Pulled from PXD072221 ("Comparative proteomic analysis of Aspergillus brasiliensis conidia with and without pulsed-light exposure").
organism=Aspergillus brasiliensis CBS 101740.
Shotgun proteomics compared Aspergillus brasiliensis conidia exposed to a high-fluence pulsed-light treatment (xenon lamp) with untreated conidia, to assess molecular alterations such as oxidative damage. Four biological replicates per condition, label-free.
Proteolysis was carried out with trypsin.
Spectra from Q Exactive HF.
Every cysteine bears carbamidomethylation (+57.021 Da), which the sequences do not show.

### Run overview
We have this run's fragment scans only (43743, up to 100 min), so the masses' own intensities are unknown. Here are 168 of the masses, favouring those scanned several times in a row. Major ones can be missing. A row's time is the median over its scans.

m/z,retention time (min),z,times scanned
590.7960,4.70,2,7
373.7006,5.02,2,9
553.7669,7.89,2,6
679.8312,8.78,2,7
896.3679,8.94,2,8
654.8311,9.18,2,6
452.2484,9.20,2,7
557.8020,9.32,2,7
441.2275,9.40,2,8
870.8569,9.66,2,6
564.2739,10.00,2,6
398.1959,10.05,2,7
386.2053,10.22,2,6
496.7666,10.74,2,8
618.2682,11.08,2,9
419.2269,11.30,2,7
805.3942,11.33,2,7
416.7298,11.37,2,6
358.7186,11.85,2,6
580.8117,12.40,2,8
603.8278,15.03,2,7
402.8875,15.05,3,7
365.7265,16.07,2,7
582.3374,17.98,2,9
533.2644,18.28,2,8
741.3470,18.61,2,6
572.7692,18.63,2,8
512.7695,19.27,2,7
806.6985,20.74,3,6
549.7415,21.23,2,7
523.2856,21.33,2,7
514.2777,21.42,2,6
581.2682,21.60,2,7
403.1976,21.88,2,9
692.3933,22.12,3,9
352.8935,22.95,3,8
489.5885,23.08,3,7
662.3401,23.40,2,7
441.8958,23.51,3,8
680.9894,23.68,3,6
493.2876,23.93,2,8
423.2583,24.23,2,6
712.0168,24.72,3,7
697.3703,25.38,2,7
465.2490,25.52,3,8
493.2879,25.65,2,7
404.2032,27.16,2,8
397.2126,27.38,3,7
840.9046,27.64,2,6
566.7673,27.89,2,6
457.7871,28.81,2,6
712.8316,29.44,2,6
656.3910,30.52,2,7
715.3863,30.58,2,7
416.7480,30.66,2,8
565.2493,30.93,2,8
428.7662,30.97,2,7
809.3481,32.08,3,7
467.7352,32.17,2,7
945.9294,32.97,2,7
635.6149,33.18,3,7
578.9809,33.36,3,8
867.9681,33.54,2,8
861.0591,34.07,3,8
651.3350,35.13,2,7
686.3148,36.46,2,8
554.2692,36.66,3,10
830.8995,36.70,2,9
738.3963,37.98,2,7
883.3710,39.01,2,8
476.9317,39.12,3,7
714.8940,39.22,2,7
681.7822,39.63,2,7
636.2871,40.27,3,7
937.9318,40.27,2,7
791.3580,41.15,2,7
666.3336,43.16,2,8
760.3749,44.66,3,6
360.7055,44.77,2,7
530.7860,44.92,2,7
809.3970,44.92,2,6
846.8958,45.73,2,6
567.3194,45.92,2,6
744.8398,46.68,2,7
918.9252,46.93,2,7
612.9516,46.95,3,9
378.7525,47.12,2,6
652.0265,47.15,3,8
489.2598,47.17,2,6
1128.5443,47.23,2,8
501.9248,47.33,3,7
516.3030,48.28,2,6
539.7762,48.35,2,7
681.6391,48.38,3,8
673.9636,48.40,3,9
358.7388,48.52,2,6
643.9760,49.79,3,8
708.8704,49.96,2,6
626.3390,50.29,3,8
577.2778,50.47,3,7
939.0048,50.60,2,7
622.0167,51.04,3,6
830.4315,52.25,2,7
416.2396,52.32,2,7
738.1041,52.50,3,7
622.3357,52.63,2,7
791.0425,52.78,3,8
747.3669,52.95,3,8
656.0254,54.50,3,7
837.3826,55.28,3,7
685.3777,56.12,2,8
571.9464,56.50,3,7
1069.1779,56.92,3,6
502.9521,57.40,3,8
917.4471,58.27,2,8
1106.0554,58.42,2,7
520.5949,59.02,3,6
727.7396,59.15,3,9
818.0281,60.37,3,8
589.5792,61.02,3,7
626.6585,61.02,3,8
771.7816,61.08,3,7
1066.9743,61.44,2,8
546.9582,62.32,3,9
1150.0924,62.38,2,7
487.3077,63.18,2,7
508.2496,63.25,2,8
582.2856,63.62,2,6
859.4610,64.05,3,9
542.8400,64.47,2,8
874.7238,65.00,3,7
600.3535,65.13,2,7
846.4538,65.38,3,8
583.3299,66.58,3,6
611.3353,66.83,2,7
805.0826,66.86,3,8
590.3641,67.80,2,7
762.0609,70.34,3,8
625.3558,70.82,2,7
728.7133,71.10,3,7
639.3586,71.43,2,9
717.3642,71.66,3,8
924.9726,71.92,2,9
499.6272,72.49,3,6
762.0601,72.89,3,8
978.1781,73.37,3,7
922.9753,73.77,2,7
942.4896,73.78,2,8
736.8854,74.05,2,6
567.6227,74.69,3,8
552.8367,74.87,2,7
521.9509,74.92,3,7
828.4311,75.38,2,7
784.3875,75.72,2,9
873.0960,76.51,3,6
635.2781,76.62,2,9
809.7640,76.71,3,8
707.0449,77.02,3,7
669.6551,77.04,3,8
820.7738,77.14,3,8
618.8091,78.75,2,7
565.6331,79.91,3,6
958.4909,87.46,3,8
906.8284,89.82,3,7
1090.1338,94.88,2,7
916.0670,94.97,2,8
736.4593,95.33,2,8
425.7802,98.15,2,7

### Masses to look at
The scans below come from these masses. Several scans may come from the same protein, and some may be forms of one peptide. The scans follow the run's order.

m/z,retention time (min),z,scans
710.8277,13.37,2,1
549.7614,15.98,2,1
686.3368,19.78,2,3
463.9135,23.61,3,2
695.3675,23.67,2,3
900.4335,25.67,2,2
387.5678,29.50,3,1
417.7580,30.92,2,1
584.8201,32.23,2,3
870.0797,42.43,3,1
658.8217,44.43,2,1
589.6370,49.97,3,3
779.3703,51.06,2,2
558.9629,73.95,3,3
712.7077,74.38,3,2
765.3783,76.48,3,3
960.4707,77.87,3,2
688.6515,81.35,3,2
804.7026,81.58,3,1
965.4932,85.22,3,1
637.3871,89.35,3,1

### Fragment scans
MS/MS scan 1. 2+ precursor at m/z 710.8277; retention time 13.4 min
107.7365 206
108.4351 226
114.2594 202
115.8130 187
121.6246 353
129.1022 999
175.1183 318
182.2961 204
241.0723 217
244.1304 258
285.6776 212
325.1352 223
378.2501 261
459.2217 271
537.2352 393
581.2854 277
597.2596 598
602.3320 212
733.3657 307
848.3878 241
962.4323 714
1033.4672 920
Likeliest peptide: unidentified

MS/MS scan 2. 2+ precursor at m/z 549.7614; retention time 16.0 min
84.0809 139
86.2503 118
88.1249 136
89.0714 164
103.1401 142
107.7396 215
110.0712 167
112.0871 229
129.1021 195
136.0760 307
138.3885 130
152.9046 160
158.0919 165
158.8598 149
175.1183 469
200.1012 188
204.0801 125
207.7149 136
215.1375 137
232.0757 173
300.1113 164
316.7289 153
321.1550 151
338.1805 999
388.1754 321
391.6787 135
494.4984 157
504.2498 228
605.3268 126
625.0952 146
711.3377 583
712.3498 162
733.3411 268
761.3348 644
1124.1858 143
Likeliest peptide: ACRPFEYR, probability 95%
Protein: HypA-like protein (ASPBRDRAFT_45694, A0A1L9UCH5)
Peaks accounted for: 112.0871 [R-NH3 immonium]; 136.0760 [Y immonium]; 158.0919 [y1-NH3]; 175.1183 [y1]; 204.0801 [a2]; 232.0757 [b2]; 321.1550 [y2-NH3]; 338.1805 [y2]; 388.1754 [b3]; 711.3377 [y5]; 733.3411 [a6]; 761.3348 [b6]

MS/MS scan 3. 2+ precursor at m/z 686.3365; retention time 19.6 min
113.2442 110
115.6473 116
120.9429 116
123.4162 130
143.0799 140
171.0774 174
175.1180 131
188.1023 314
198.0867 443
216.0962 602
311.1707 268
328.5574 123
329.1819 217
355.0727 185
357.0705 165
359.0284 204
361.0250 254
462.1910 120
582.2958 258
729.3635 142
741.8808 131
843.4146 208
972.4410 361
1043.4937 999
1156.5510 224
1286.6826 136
Likeliest peptide: NTIAENFGGPSHK, probability 99%
Protein: Retinol dehydrogenase 12 (ASPBRDRAFT_162852, A0A1L9U648)
Peaks accounted for: 188.1023 [a2]; 198.0867 [b2-H2O]; 216.0962 [b2]; 311.1707 [b3-H2O]; 329.1819 [b3]; 582.2958 [y6]; 729.3635 [y7]; 843.4146 [y8]; 972.4410 [y9]; 1043.4937 [y10]; 1156.5510 [y11]

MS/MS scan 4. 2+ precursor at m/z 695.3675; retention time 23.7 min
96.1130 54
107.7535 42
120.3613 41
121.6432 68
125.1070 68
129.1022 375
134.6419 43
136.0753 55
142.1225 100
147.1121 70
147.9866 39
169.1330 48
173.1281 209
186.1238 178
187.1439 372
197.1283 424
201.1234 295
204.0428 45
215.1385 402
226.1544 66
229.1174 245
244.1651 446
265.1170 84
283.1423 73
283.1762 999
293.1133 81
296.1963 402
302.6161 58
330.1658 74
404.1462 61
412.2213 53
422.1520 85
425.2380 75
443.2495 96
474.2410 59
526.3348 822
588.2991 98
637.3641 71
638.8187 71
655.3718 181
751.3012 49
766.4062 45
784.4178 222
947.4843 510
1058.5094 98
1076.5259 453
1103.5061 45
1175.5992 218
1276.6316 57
Likeliest peptide: LTVEYEEPGKPK, probability 99%
Protein: Plasma membrane ATPase (ASPBRDRAFT_131155, A0A1L9UCL1)
Peaks accounted for: 129.1022 [y1-H2O]; 136.0753 [Y immonium]; 147.1121 [y1]; 173.1281 [int. TV-CO]; 186.1238 [int. GK]; 187.1439 [a2]; 197.1283 [b2-H2O]; 201.1234 [int. TV]; 215.1385 [b2]; 226.1544 [y2-H2O]; 229.1174 [int. VE]; 244.1651 [y2]; 265.1170 [int. EY-CO]; 283.1762 [int. PGK]; 293.1133 [int. EY]; 296.1963 [b3-H2O]; 330.1658 [int. TVE]; 404.1462 [int. EYE-H2O]; 412.2213 [int. EPGK]; 422.1520 [int. EYE]; 425.2380 [b4-H2O]; 443.2495 [b4]; 474.2410 [y8²⁺]; 526.3348 [y5]; 588.2991 [y10²⁺]; 637.3641 [y6-H2O]; 638.8187 [y11²⁺]; 655.3718 [y6]; 766.4062 [y7-H2O]; 784.4178 [y7]; 947.4843 [y8]; 1058.5094 [y9-H2O]; 1076.5259 [y9]; 1175.5992 [y10]; 1276.6316 [y11]

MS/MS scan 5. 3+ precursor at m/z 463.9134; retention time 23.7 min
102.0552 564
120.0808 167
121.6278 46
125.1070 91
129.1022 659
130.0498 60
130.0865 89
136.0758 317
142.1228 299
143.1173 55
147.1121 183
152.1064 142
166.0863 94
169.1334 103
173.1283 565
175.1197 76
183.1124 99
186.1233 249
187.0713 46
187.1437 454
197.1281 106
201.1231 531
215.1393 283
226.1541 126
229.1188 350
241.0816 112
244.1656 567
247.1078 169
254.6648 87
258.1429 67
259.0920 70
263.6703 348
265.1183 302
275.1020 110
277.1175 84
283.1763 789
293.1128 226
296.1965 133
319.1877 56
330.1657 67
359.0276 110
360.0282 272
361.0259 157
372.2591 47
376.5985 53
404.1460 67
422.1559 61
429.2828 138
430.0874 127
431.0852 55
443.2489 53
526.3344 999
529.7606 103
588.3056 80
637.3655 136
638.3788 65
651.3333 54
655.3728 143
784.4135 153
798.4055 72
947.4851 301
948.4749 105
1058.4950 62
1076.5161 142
Same neutral mass as scan 4, in a different charge state and at about the same time. Recurring here: scan 4's y1, y2, y5, y6, y7, y8, y9 and y10²⁺.
Likeliest peptide: LTVEYEEPGKPK, probability 99%
Protein: Plasma membrane ATPase (ASPBRDRAFT_131155, A0A1L9UCL1)
Peaks accounted for: 102.0552 [E immonium]; 129.1022 [y1-H2O]; 130.0865 [y1-NH3]; 136.0758 [Y immonium]; 147.1121 [y1]; 187.1437 [a2]; 197.1281 [b2-H2O]; 215.1393 [b2]; 226.1541 [y2-H2O]; 244.1656 [y2]; 263.6703 [y5²⁺]; 283.1763 [int. PGK]; 296.1965 [b3-H2O]; 319.1877 [y6-H2O²⁺]; 330.1657 [int. TVE]; 372.2591 [y3]; 404.1460 [int. EYE-H2O]; 422.1559 [int. EYE]; 429.2828 [y4]; 443.2489 [b4]; 526.3344 [y5]; 529.7606 [y9-H2O²⁺]; 588.3056 [y10²⁺]; 637.3655 [y6-H2O]; 655.3728 [y6]; 784.4135 [y7]; 947.4851 [y8]; 1058.4950 [y9-H2O]; 1076.5161 [y9]

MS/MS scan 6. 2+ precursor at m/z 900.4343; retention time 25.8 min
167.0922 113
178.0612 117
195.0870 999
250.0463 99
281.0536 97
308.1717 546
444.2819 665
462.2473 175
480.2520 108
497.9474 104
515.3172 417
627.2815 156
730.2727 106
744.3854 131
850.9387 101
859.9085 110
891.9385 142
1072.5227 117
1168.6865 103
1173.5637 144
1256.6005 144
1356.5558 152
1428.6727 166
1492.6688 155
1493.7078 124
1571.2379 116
Likeliest peptide: GHLTAM(ox)TGDGVNDAPSLK, probability 90%
Protein: Plasma membrane ATPase (ASPBRDRAFT_131155, A0A1L9UCL1)
Peaks accounted for: 167.0922 [a2]; 195.0870 [b2]; 308.1717 [b3]; 444.2819 [y4]; 462.2473 [b5-H2O]; 480.2520 [b5]; 515.3172 [y5]; 627.2815 [b6]; 744.3854 [y7]; 1072.5227 [y11]; 1173.5637 [y12]; 1256.6005 [y13-CH4SO]; 1492.6688 [y15]

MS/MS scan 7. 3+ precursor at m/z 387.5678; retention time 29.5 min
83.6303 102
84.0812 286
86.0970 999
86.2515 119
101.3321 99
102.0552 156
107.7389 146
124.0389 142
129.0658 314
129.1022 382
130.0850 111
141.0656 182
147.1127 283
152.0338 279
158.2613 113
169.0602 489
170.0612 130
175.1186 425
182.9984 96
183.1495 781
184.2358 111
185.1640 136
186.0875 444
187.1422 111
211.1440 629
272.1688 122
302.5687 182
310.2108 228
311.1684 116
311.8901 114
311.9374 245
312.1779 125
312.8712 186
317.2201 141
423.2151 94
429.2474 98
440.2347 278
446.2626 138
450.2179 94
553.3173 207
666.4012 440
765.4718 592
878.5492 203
Likeliest peptide: GQPLVLIQHR, probability 99%
Protein: Prephenate dehydrogenase [NADP(+)] (ASPBRDRAFT_51846, A0A1L9UWX2)
Peaks accounted for: 86.0970 [L/I immonium]; 169.0602 [b2-NH3]; 170.0612 [b2-NH3 13C]; 175.1186 [y1]; 183.1495 [int. PL-CO]; 186.0875 [b2]; 211.1440 [int. PL]; 310.2108 [int. PLV]; 312.1779 [y2]; 423.2151 [y3-NH3]; 440.2347 [y3]; 553.3173 [y4]; 666.4012 [y5]; 765.4718 [y6]; 878.5492 [y7]

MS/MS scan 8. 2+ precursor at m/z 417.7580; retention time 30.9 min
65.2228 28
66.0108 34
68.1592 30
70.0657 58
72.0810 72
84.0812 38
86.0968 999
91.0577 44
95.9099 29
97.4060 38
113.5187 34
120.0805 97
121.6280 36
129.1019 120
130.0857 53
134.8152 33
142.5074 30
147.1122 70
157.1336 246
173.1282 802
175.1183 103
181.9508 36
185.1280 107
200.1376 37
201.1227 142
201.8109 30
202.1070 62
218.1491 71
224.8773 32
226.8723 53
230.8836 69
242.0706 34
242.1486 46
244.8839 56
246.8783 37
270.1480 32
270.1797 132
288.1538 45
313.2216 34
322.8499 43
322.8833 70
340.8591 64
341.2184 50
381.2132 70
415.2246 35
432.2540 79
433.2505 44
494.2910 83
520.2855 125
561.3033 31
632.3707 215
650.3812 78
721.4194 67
Likeliest peptide: LAGVLYAK, probability 99%
Protein: Retinol dehydrogenase 12 (ASPBRDRAFT_162852, A0A1L9U648)
Peaks accounted for: 72.0810 [V immonium]; 84.0812 [K-NH3 immonium]; 86.0968 [L/I immonium]; 129.1019 [y1-H2O]; 130.0857 [y1-NH3]; 147.1122 [y1]; 157.1336 [a2]; 185.1280 [b2]; 200.1376 [y2-H2O]; 201.1227 [y2-NH3]; 218.1491 [y2]; 242.1486 [b3]; 270.1797 [int. GVL]; 313.2216 [a4]; 341.2184 [b4]; 381.2132 [y3]; 494.2910 [y4]; 650.3812 [y6]; 721.4194 [y7]

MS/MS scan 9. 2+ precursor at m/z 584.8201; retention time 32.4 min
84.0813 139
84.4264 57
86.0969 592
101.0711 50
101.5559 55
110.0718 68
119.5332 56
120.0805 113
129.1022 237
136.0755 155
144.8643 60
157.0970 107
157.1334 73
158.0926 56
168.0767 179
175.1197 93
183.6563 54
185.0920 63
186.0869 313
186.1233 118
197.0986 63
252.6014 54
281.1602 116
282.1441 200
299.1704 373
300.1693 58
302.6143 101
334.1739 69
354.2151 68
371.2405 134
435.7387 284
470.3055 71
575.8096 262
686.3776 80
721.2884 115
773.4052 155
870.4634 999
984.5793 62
Likeliest peptide: QGLPSSEVPVR, probability 99%
Protein: Plasma membrane ATPase (ASPBRDRAFT_131155, A0A1L9UCL1)
Peaks accounted for: 86.0969 [L/I immonium]; 101.0711 [a1]; 157.0970 [int. PS-CO]; 158.0926 [a2]; 168.0767 [b2-H2O]; 175.1197 [y1]; 185.0920 [int. PS]; 186.0869 [b2]; 281.1602 [b3-H2O]; 282.1441 [b3-NH3]; 299.1704 [b3]; 354.2151 [y3-NH3]; 371.2405 [y3]; 435.7387 [y8²⁺]; 470.3055 [y4]; 575.8096 [parent-H2O²⁺]; 686.3776 [y6]; 773.4052 [y7]; 870.4634 [y8]

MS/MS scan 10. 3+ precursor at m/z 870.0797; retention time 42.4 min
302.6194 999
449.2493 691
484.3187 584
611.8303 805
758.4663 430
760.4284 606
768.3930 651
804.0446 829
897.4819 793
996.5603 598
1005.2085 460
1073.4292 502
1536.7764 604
Likeliest peptide: AQKGEDEDEAPESPEVHFEPVIR, probability 90%
Protein: Uncharacterized protein (ASPBRDRAFT_133784, A0A1L9U927)
Peaks accounted for: 449.2493 [y7²⁺]; 484.3187 [y4]; 611.8303 [y10²⁺]; 760.4284 [y6]; 768.3930 [y13²⁺]; 897.4819 [y7]; 996.5603 [y8]; 1073.4292 [b10]

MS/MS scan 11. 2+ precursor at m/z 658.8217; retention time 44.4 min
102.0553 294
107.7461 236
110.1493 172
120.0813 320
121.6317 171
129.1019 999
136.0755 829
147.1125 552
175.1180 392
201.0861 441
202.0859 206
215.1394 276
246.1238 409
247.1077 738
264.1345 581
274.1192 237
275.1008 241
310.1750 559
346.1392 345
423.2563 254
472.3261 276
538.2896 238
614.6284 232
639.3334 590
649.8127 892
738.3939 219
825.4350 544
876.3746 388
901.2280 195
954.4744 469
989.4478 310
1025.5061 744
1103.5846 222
Likeliest peptide: QYAESVTDLYK, probability 99%
Protein: Prephenate dehydrogenase [NADP(+)] (ASPBRDRAFT_51846, A0A1L9UWX2)
Peaks accounted for: 102.0553 [E immonium]; 129.1019 [y1-H2O]; 136.0755 [Y immonium]; 147.1125 [y1]; 201.0861 [int. AE]; 264.1345 [a2]; 274.1192 [b2-H2O]; 275.1008 [b2-NH3]; 310.1750 [y2]; 346.1392 [b3-NH3]; 423.2563 [y3]; 538.2896 [y4]; 639.3334 [y5]; 649.8127 [parent-H2O²⁺]; 738.3939 [y6]; 825.4350 [y7]; 876.3746 [b8-H2O]; 954.4744 [y8]; 989.4478 [b9-H2O]; 1025.5061 [y9]

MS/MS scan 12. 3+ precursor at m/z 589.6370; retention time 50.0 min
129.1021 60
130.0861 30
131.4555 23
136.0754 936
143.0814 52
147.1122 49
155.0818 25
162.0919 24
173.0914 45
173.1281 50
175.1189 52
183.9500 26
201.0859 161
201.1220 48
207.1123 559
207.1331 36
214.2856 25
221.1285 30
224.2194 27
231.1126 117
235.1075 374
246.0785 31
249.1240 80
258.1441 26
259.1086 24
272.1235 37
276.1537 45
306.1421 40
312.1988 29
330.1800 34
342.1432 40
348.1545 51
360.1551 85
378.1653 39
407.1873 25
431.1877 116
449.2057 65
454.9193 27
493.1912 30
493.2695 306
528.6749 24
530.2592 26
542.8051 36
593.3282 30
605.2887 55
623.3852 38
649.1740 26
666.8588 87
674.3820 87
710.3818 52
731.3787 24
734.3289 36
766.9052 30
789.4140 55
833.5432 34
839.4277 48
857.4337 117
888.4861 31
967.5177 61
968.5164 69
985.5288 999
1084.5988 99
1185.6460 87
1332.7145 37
Likeliest peptide: YAAEFTVPVDRIEEK, probability 99%
Protein: HypA-like protein (ASPBRDRAFT_45694, A0A1L9UCH5)
Peaks accounted for: 129.1021 [y1-H2O]; 130.0861 [y1-NH3]; 136.0754 [Y immonium]; 143.0814 [int. AA]; 147.1122 [y1]; 173.0914 [int. AE-CO]; 173.1281 [int. TV-CO]; 201.0859 [int. AE]; 201.1220 [int. TV]; 207.1123 [a2]; 221.1285 [int. FT-CO]; 231.1126 [int. FT-H2O]; 235.1075 [b2]; 249.1240 [int. FT]; 258.1441 [y2-H2O]; 272.1235 [int. AAE]; 276.1537 [y2]; 306.1421 [b3]; 348.1545 [int. AEF]; 360.1551 [int. EFT-H2O]; 378.1653 [int. EFT]; 449.2057 [int. AEFT]; 493.2695 [y8²⁺]; 542.8051 [y9²⁺]; 593.3282 [y10²⁺]; 666.8588 [y11²⁺]; 674.3820 [y5]; 710.3818 [int. PVDRIE]; 731.3787 [y12²⁺]; 766.9052 [y13²⁺]; 789.4140 [y6]; 888.4861 [y7]; 967.5177 [y8-H2O]; 968.5164 [y8-NH3]; 985.5288 [y8]; 1084.5988 [y9]; 1185.6460 [y10]; 1332.7145 [y11]

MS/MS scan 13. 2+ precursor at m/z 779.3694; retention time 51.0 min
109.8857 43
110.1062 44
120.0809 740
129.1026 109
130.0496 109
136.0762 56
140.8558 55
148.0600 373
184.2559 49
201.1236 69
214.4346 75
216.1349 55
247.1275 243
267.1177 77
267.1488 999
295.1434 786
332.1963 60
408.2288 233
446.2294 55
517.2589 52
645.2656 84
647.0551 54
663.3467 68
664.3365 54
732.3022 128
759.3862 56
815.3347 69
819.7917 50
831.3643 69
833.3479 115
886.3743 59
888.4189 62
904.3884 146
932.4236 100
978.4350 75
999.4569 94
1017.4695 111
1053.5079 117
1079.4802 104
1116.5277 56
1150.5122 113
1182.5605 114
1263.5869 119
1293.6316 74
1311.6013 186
Likeliest peptide: FFLATSKEEEEVE, probability 99%
Protein: Plasma membrane ATPase (ASPBRDRAFT_131155, A0A1L9UCL1)
Peaks accounted for: 120.0809 [F immonium]; 130.0496 [y1-H2O]; 148.0600 [y1]; 216.1349 [int. SK]; 247.1275 [y2]; 267.1488 [a2]; 295.1434 [b2]; 332.1963 [int. FLA]; 408.2288 [b3]; 978.4350 [y8]; 1053.5079 [b9]; 1079.4802 [y9]; 1150.5122 [y10]; 1182.5605 [b10]; 1263.5869 [y11]; 1311.6013 [b11]

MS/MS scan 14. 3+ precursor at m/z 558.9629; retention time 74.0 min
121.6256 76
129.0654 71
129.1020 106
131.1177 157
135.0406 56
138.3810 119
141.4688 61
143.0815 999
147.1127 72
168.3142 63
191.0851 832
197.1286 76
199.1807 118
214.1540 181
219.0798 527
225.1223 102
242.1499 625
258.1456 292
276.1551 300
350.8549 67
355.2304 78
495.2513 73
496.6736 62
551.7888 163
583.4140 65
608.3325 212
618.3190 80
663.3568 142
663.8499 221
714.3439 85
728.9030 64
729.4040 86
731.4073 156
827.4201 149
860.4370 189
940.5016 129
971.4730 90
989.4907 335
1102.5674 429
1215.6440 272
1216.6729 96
Likeliest peptide: SMLQILEEIRADEK, probability 99%
Protein: HypA-like protein (ASPBRDRAFT_45694, A0A1L9UCH5)
Peaks accounted for: 129.1020 [y1-H2O]; 147.1127 [y1]; 191.0851 [a2]; 214.1540 [int. LQ-CO]; 219.0798 [b2]; 242.1499 [int. LQ]; 258.1456 [y2-H2O]; 276.1551 [y2]; 495.2513 [y8²⁺]; 551.7888 [y9²⁺]; 608.3325 [y10²⁺]; 618.3190 [y5]; 663.3568 [y11-H2O²⁺]; 663.8499 [y11-NH3²⁺]; 728.9030 [y12²⁺]; 729.4040 [y12²⁺ 13C]; 731.4073 [y6]; 860.4370 [y7]; 971.4730 [y8-H2O]; 989.4907 [y8]; 1102.5674 [y9]; 1215.6440 [y10]

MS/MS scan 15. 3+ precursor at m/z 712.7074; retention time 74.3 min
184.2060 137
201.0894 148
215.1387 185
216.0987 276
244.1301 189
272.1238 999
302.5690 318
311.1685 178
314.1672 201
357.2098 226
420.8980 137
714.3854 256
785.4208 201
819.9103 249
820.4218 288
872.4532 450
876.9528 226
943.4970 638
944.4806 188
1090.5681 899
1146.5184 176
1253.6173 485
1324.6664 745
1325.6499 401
Likeliest peptide: AAEIINTVAYFASAAQRPDK, probability 90%
Protein: HypA-like protein (ASPBRDRAFT_45694, A0A1L9UCH5)
Peaks accounted for: 216.0987 [int. NT]; 244.1301 [a3]; 272.1238 [b3]; 314.1672 [int. AEI]; 714.3854 [y6]; 785.4208 [y7]; 819.9103 [y15²⁺]; 872.4532 [y8]; 943.4970 [y9]; 1090.5681 [y10]; 1253.6173 [y11]; 1324.6664 [y12]

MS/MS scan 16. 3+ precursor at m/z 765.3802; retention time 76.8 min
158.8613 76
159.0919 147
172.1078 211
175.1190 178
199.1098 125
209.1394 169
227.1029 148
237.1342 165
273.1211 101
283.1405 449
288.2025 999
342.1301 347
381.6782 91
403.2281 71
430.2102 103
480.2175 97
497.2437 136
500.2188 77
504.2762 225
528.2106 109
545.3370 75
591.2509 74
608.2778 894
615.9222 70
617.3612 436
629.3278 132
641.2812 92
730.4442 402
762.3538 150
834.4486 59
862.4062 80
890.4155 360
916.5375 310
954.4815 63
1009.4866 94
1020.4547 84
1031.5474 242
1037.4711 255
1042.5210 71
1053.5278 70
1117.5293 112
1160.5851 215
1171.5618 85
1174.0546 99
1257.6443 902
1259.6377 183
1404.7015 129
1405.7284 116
Likeliest peptide: HVDQQPGQFPEDWLITDIR, probability 99%
Protein: Plasma membrane ATPase (ASPBRDRAFT_131155, A0A1L9UCL1)
Peaks accounted for: 159.0919 [W immonium]; 175.1190 [y1]; 209.1394 [a2]; 227.1029 [int. PE]; 237.1342 [b2]; 283.1405 [int. QPG]; 288.2025 [y2]; 342.1301 [int. PED]; 381.6782 [b7²⁺]; 403.2281 [y3]; 430.2102 [int. PGQF]; 480.2175 [b4]; 504.2762 [y4]; 528.2106 [int. PEDW]; 591.2509 [b5-NH3]; 608.2778 [b5]; 617.3612 [y5]; 629.3278 [y10²⁺]; 730.4442 [y6]; 762.3538 [b7]; 890.4155 [b8]; 916.5375 [y7]; 1009.4866 [a9]; 1020.4547 [b9-NH3]; 1031.5474 [y8]; 1037.4711 [b9]; 1160.5851 [y9]; 1257.6443 [y10]; 1404.7015 [y11]

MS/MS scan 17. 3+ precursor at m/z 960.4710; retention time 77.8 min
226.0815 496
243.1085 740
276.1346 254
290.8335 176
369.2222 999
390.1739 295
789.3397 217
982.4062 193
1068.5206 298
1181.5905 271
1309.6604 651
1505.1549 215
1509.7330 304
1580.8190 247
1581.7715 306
Likeliest peptide: NQFQGAVSTMYAATVATEGGQFIHPPR selected as M+1, probability 60%
Protein: Retinol dehydrogenase 12 (ASPBRDRAFT_162852, A0A1L9U648), if the peptide is right
Peaks accounted for: 226.0815 [b2-NH3]; 243.1085 [b2]; 276.1346 [int. QF]; 369.2222 [y3]; 390.1739 [b3]; 1309.6604 [y12]; 1580.8190 [y15]

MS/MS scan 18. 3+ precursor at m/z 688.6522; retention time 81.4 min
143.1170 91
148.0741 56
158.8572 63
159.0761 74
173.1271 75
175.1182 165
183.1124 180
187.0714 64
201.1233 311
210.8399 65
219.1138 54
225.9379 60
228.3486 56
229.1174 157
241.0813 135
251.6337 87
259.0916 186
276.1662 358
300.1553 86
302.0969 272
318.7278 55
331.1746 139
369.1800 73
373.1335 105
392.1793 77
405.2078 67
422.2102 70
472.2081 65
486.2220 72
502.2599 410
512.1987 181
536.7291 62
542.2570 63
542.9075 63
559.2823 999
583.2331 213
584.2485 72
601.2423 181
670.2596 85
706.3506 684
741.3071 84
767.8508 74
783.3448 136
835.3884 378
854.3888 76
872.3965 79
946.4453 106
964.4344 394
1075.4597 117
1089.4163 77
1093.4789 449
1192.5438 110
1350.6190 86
Likeliest peptide: EVADDAISAVEEEFGPETR, probability 99%
Protein: Retinol dehydrogenase 12 (ASPBRDRAFT_162852, A0A1L9U648)
Peaks accounted for: 159.0761 [int. SA]; 175.1182 [y1]; 187.0714 [int. AD]; 201.1233 [a2]; 229.1174 [b2]; 241.0813 [int. EE-H2O]; 251.6337 [y4²⁺]; 259.0916 [int. EE]; 276.1662 [y2]; 300.1553 [b3]; 302.0969 [int. ADD]; 373.1335 [int. ADDA]; 405.2078 [y3]; 502.2599 [y4]; 512.1987 [b5-H2O]; 542.2570 [y5-NH3]; 559.2823 [y5]; 583.2331 [b6-H2O]; 601.2423 [b6]; 706.3506 [y6]; 783.3448 [b8-H2O]; 835.3884 [y7]; 854.3888 [b9-H2O]; 872.3965 [b9]; 964.4344 [y8]; 1075.4597 [y9-H2O]; 1093.4789 [y9]; 1192.5438 [y10]; 1350.6190 [y12]

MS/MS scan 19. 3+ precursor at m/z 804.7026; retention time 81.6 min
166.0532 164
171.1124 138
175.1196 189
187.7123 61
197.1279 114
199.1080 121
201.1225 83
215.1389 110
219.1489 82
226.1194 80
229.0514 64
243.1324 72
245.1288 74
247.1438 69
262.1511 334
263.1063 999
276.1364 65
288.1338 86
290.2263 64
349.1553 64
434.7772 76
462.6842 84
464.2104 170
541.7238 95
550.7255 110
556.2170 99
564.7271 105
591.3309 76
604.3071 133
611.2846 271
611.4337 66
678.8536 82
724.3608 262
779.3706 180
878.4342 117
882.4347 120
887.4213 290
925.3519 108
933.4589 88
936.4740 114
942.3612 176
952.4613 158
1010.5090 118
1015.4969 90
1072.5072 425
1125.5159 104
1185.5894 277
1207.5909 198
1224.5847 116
Likeliest peptide: QM(ox)EDHGVEWVLGQYLFSDSR, probability 99%
Protein: HypA-like protein (ASPBRDRAFT_45694, A0A1L9UCH5)
Peaks accounted for: 171.1124 [int. LG]; 175.1196 [y1]; 245.1288 [y2-NH3]; 262.1511 [y2]; 462.6842 [b8-H2O²⁺]; 464.2104 [y4]; 556.2170 [b9-NH3²⁺]; 564.7271 [b9²⁺]; 611.2846 [y5]; 724.3608 [y6]; 878.4342 [y15²⁺]; 887.4213 [y7]; 925.3519 [b8-NH3]; 942.3612 [b8]; 1015.4969 [y8]; 1072.5072 [y9]; 1185.5894 [y10]

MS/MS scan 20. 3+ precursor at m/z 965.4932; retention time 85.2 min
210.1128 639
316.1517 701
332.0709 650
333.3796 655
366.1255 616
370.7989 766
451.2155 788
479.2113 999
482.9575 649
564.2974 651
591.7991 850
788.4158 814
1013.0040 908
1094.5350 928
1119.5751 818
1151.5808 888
Likeliest peptide: ISDYIIYSVEAGVIDKVVEM(ox)YGPSTK selected as M+2, probability 60%
Protein: Prephenate dehydrogenase [NADP(+)] (ASPBRDRAFT_51846, A0A1L9UWX2), if the peptide is right
Peaks accounted for: 316.1517 [b3]; 451.2155 [a4]; 479.2113 [b4]; 1013.0040 [y19²⁺]; 1094.5350 [y20²⁺]

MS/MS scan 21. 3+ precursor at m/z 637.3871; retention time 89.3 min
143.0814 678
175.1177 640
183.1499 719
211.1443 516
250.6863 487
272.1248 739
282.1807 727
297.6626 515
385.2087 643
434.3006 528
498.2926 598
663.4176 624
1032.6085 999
Likeliest peptide: AAELLPIAVQQLYVLLR, probability 99%
Protein: Signal recognition particle subunit SRP72 (ASPBRDRAFT_594660, A0A1L9UGV9)
Peaks accounted for: 143.0814 [b2]; 175.1177 [y1]; 183.1499 [int. LP-CO]; 211.1443 [int. LP]; 272.1248 [b3]; 282.1807 [int. PIA]; 385.2087 [b4]; 498.2926 [b5]; 663.4176 [y5]; 1032.6085 [y8]

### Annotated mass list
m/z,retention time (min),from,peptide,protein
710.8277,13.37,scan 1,unlabelled,-
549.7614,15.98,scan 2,ACRPFEYR,HypA-like protein (A0A1L9UCH5)
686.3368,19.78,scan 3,NTIAENFGGPSHK,Retinol dehydrogenase 12 (A0A1L9U648)
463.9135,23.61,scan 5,LTVEYEEPGKPK,Plasma membrane ATPase (A0A1L9UCL1)
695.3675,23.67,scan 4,LTVEYEEPGKPK,Plasma membrane ATPase (A0A1L9UCL1)
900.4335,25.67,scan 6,GHLTAM(ox)TGDGVNDAPSLK,Plasma membrane ATPase (A0A1L9UCL1)
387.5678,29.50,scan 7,GQPLVLIQHR,Prephenate dehydrogenase [NADP(+)] (A0A1L9UWX2)
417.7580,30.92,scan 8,LAGVLYAK,Retinol dehydrogenase 12 (A0A1L9U648)
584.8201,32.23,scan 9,QGLPSSEVPVR,Plasma membrane ATPase (A0A1L9UCL1)
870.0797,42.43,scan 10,AQKGEDEDEAPESPEVHFEPVIR,Uncharacterized protein (A0A1L9U927)
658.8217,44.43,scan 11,QYAESVTDLYK,Prephenate dehydrogenase [NADP(+)] (A0A1L9UWX2)
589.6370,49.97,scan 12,YAAEFTVPVDRIEEK,HypA-like protein (A0A1L9UCH5)
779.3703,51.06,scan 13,FFLATSKEEEEVE,Plasma membrane ATPase (A0A1L9UCL1)
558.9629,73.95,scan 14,SMLQILEEIRADEK,HypA-like protein (A0A1L9UCH5)
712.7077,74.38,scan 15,AAEIINTVAYFASAAQRPDK,HypA-like protein (A0A1L9UCH5)
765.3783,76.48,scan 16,HVDQQPGQFPEDWLITDIR,Plasma membrane ATPase (A0A1L9UCL1)
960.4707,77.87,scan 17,NQFQGAVSTMYAATVATEGGQFIHPPR selected as M+1 (uncertain),"Retinol dehydrogenase 12 (A0A1L9U648), if the peptide is right"
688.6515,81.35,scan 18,EVADDAISAVEEEFGPETR,Retinol dehydrogenase 12 (A0A1L9U648)
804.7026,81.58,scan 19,QM(ox)EDHGVEWVLGQYLFSDSR,HypA-like protein (A0A1L9UCH5)
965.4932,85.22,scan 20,ISDYIIYSVEAGVIDKVVEM(ox)YGPSTK selected as M+2 (uncertain),"Prephenate dehydrogenase [NADP(+)] (A0A1L9UWX2), if the peptide is right"
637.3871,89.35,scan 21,AAELLPIAVQQLYVLLR,Signal recognition particle subunit SRP72 (A0A1L9UGV9)

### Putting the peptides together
- Scans 2, 12, 14, 15 and 19: 5 peptides of HypA-like protein (ASPBRDRAFT_45694, A0A1L9UCH5). These scans cover residues 177-196, 266-279, 307-341 and 440-447 of its 498 residues.
- Scans 3, 8 and 18: 3 peptides of Retinol dehydrogenase 12 (ASPBRDRAFT_162852, A0A1L9U648). These scans cover residues 6-18, 70-88 and 212-219 of its 342 residues. Scan 17 may belong here too.
- Scans 4, 5, 6, 9, 13 and 16: 5 peptides of Plasma membrane ATPase (ASPBRDRAFT_131155, A0A1L9UCL1). These scans cover residues 89-118, 697-714, 990-1001 and 1004-1016 of its 1016 residues.
- Scans 7 and 11: 2 peptides of Prephenate dehydrogenase [NADP(+)] (ASPBRDRAFT_51846, A0A1L9UWX2). These scans cover residues 136-145 and 247-257 of its 435 residues. Scan 20 may belong here too.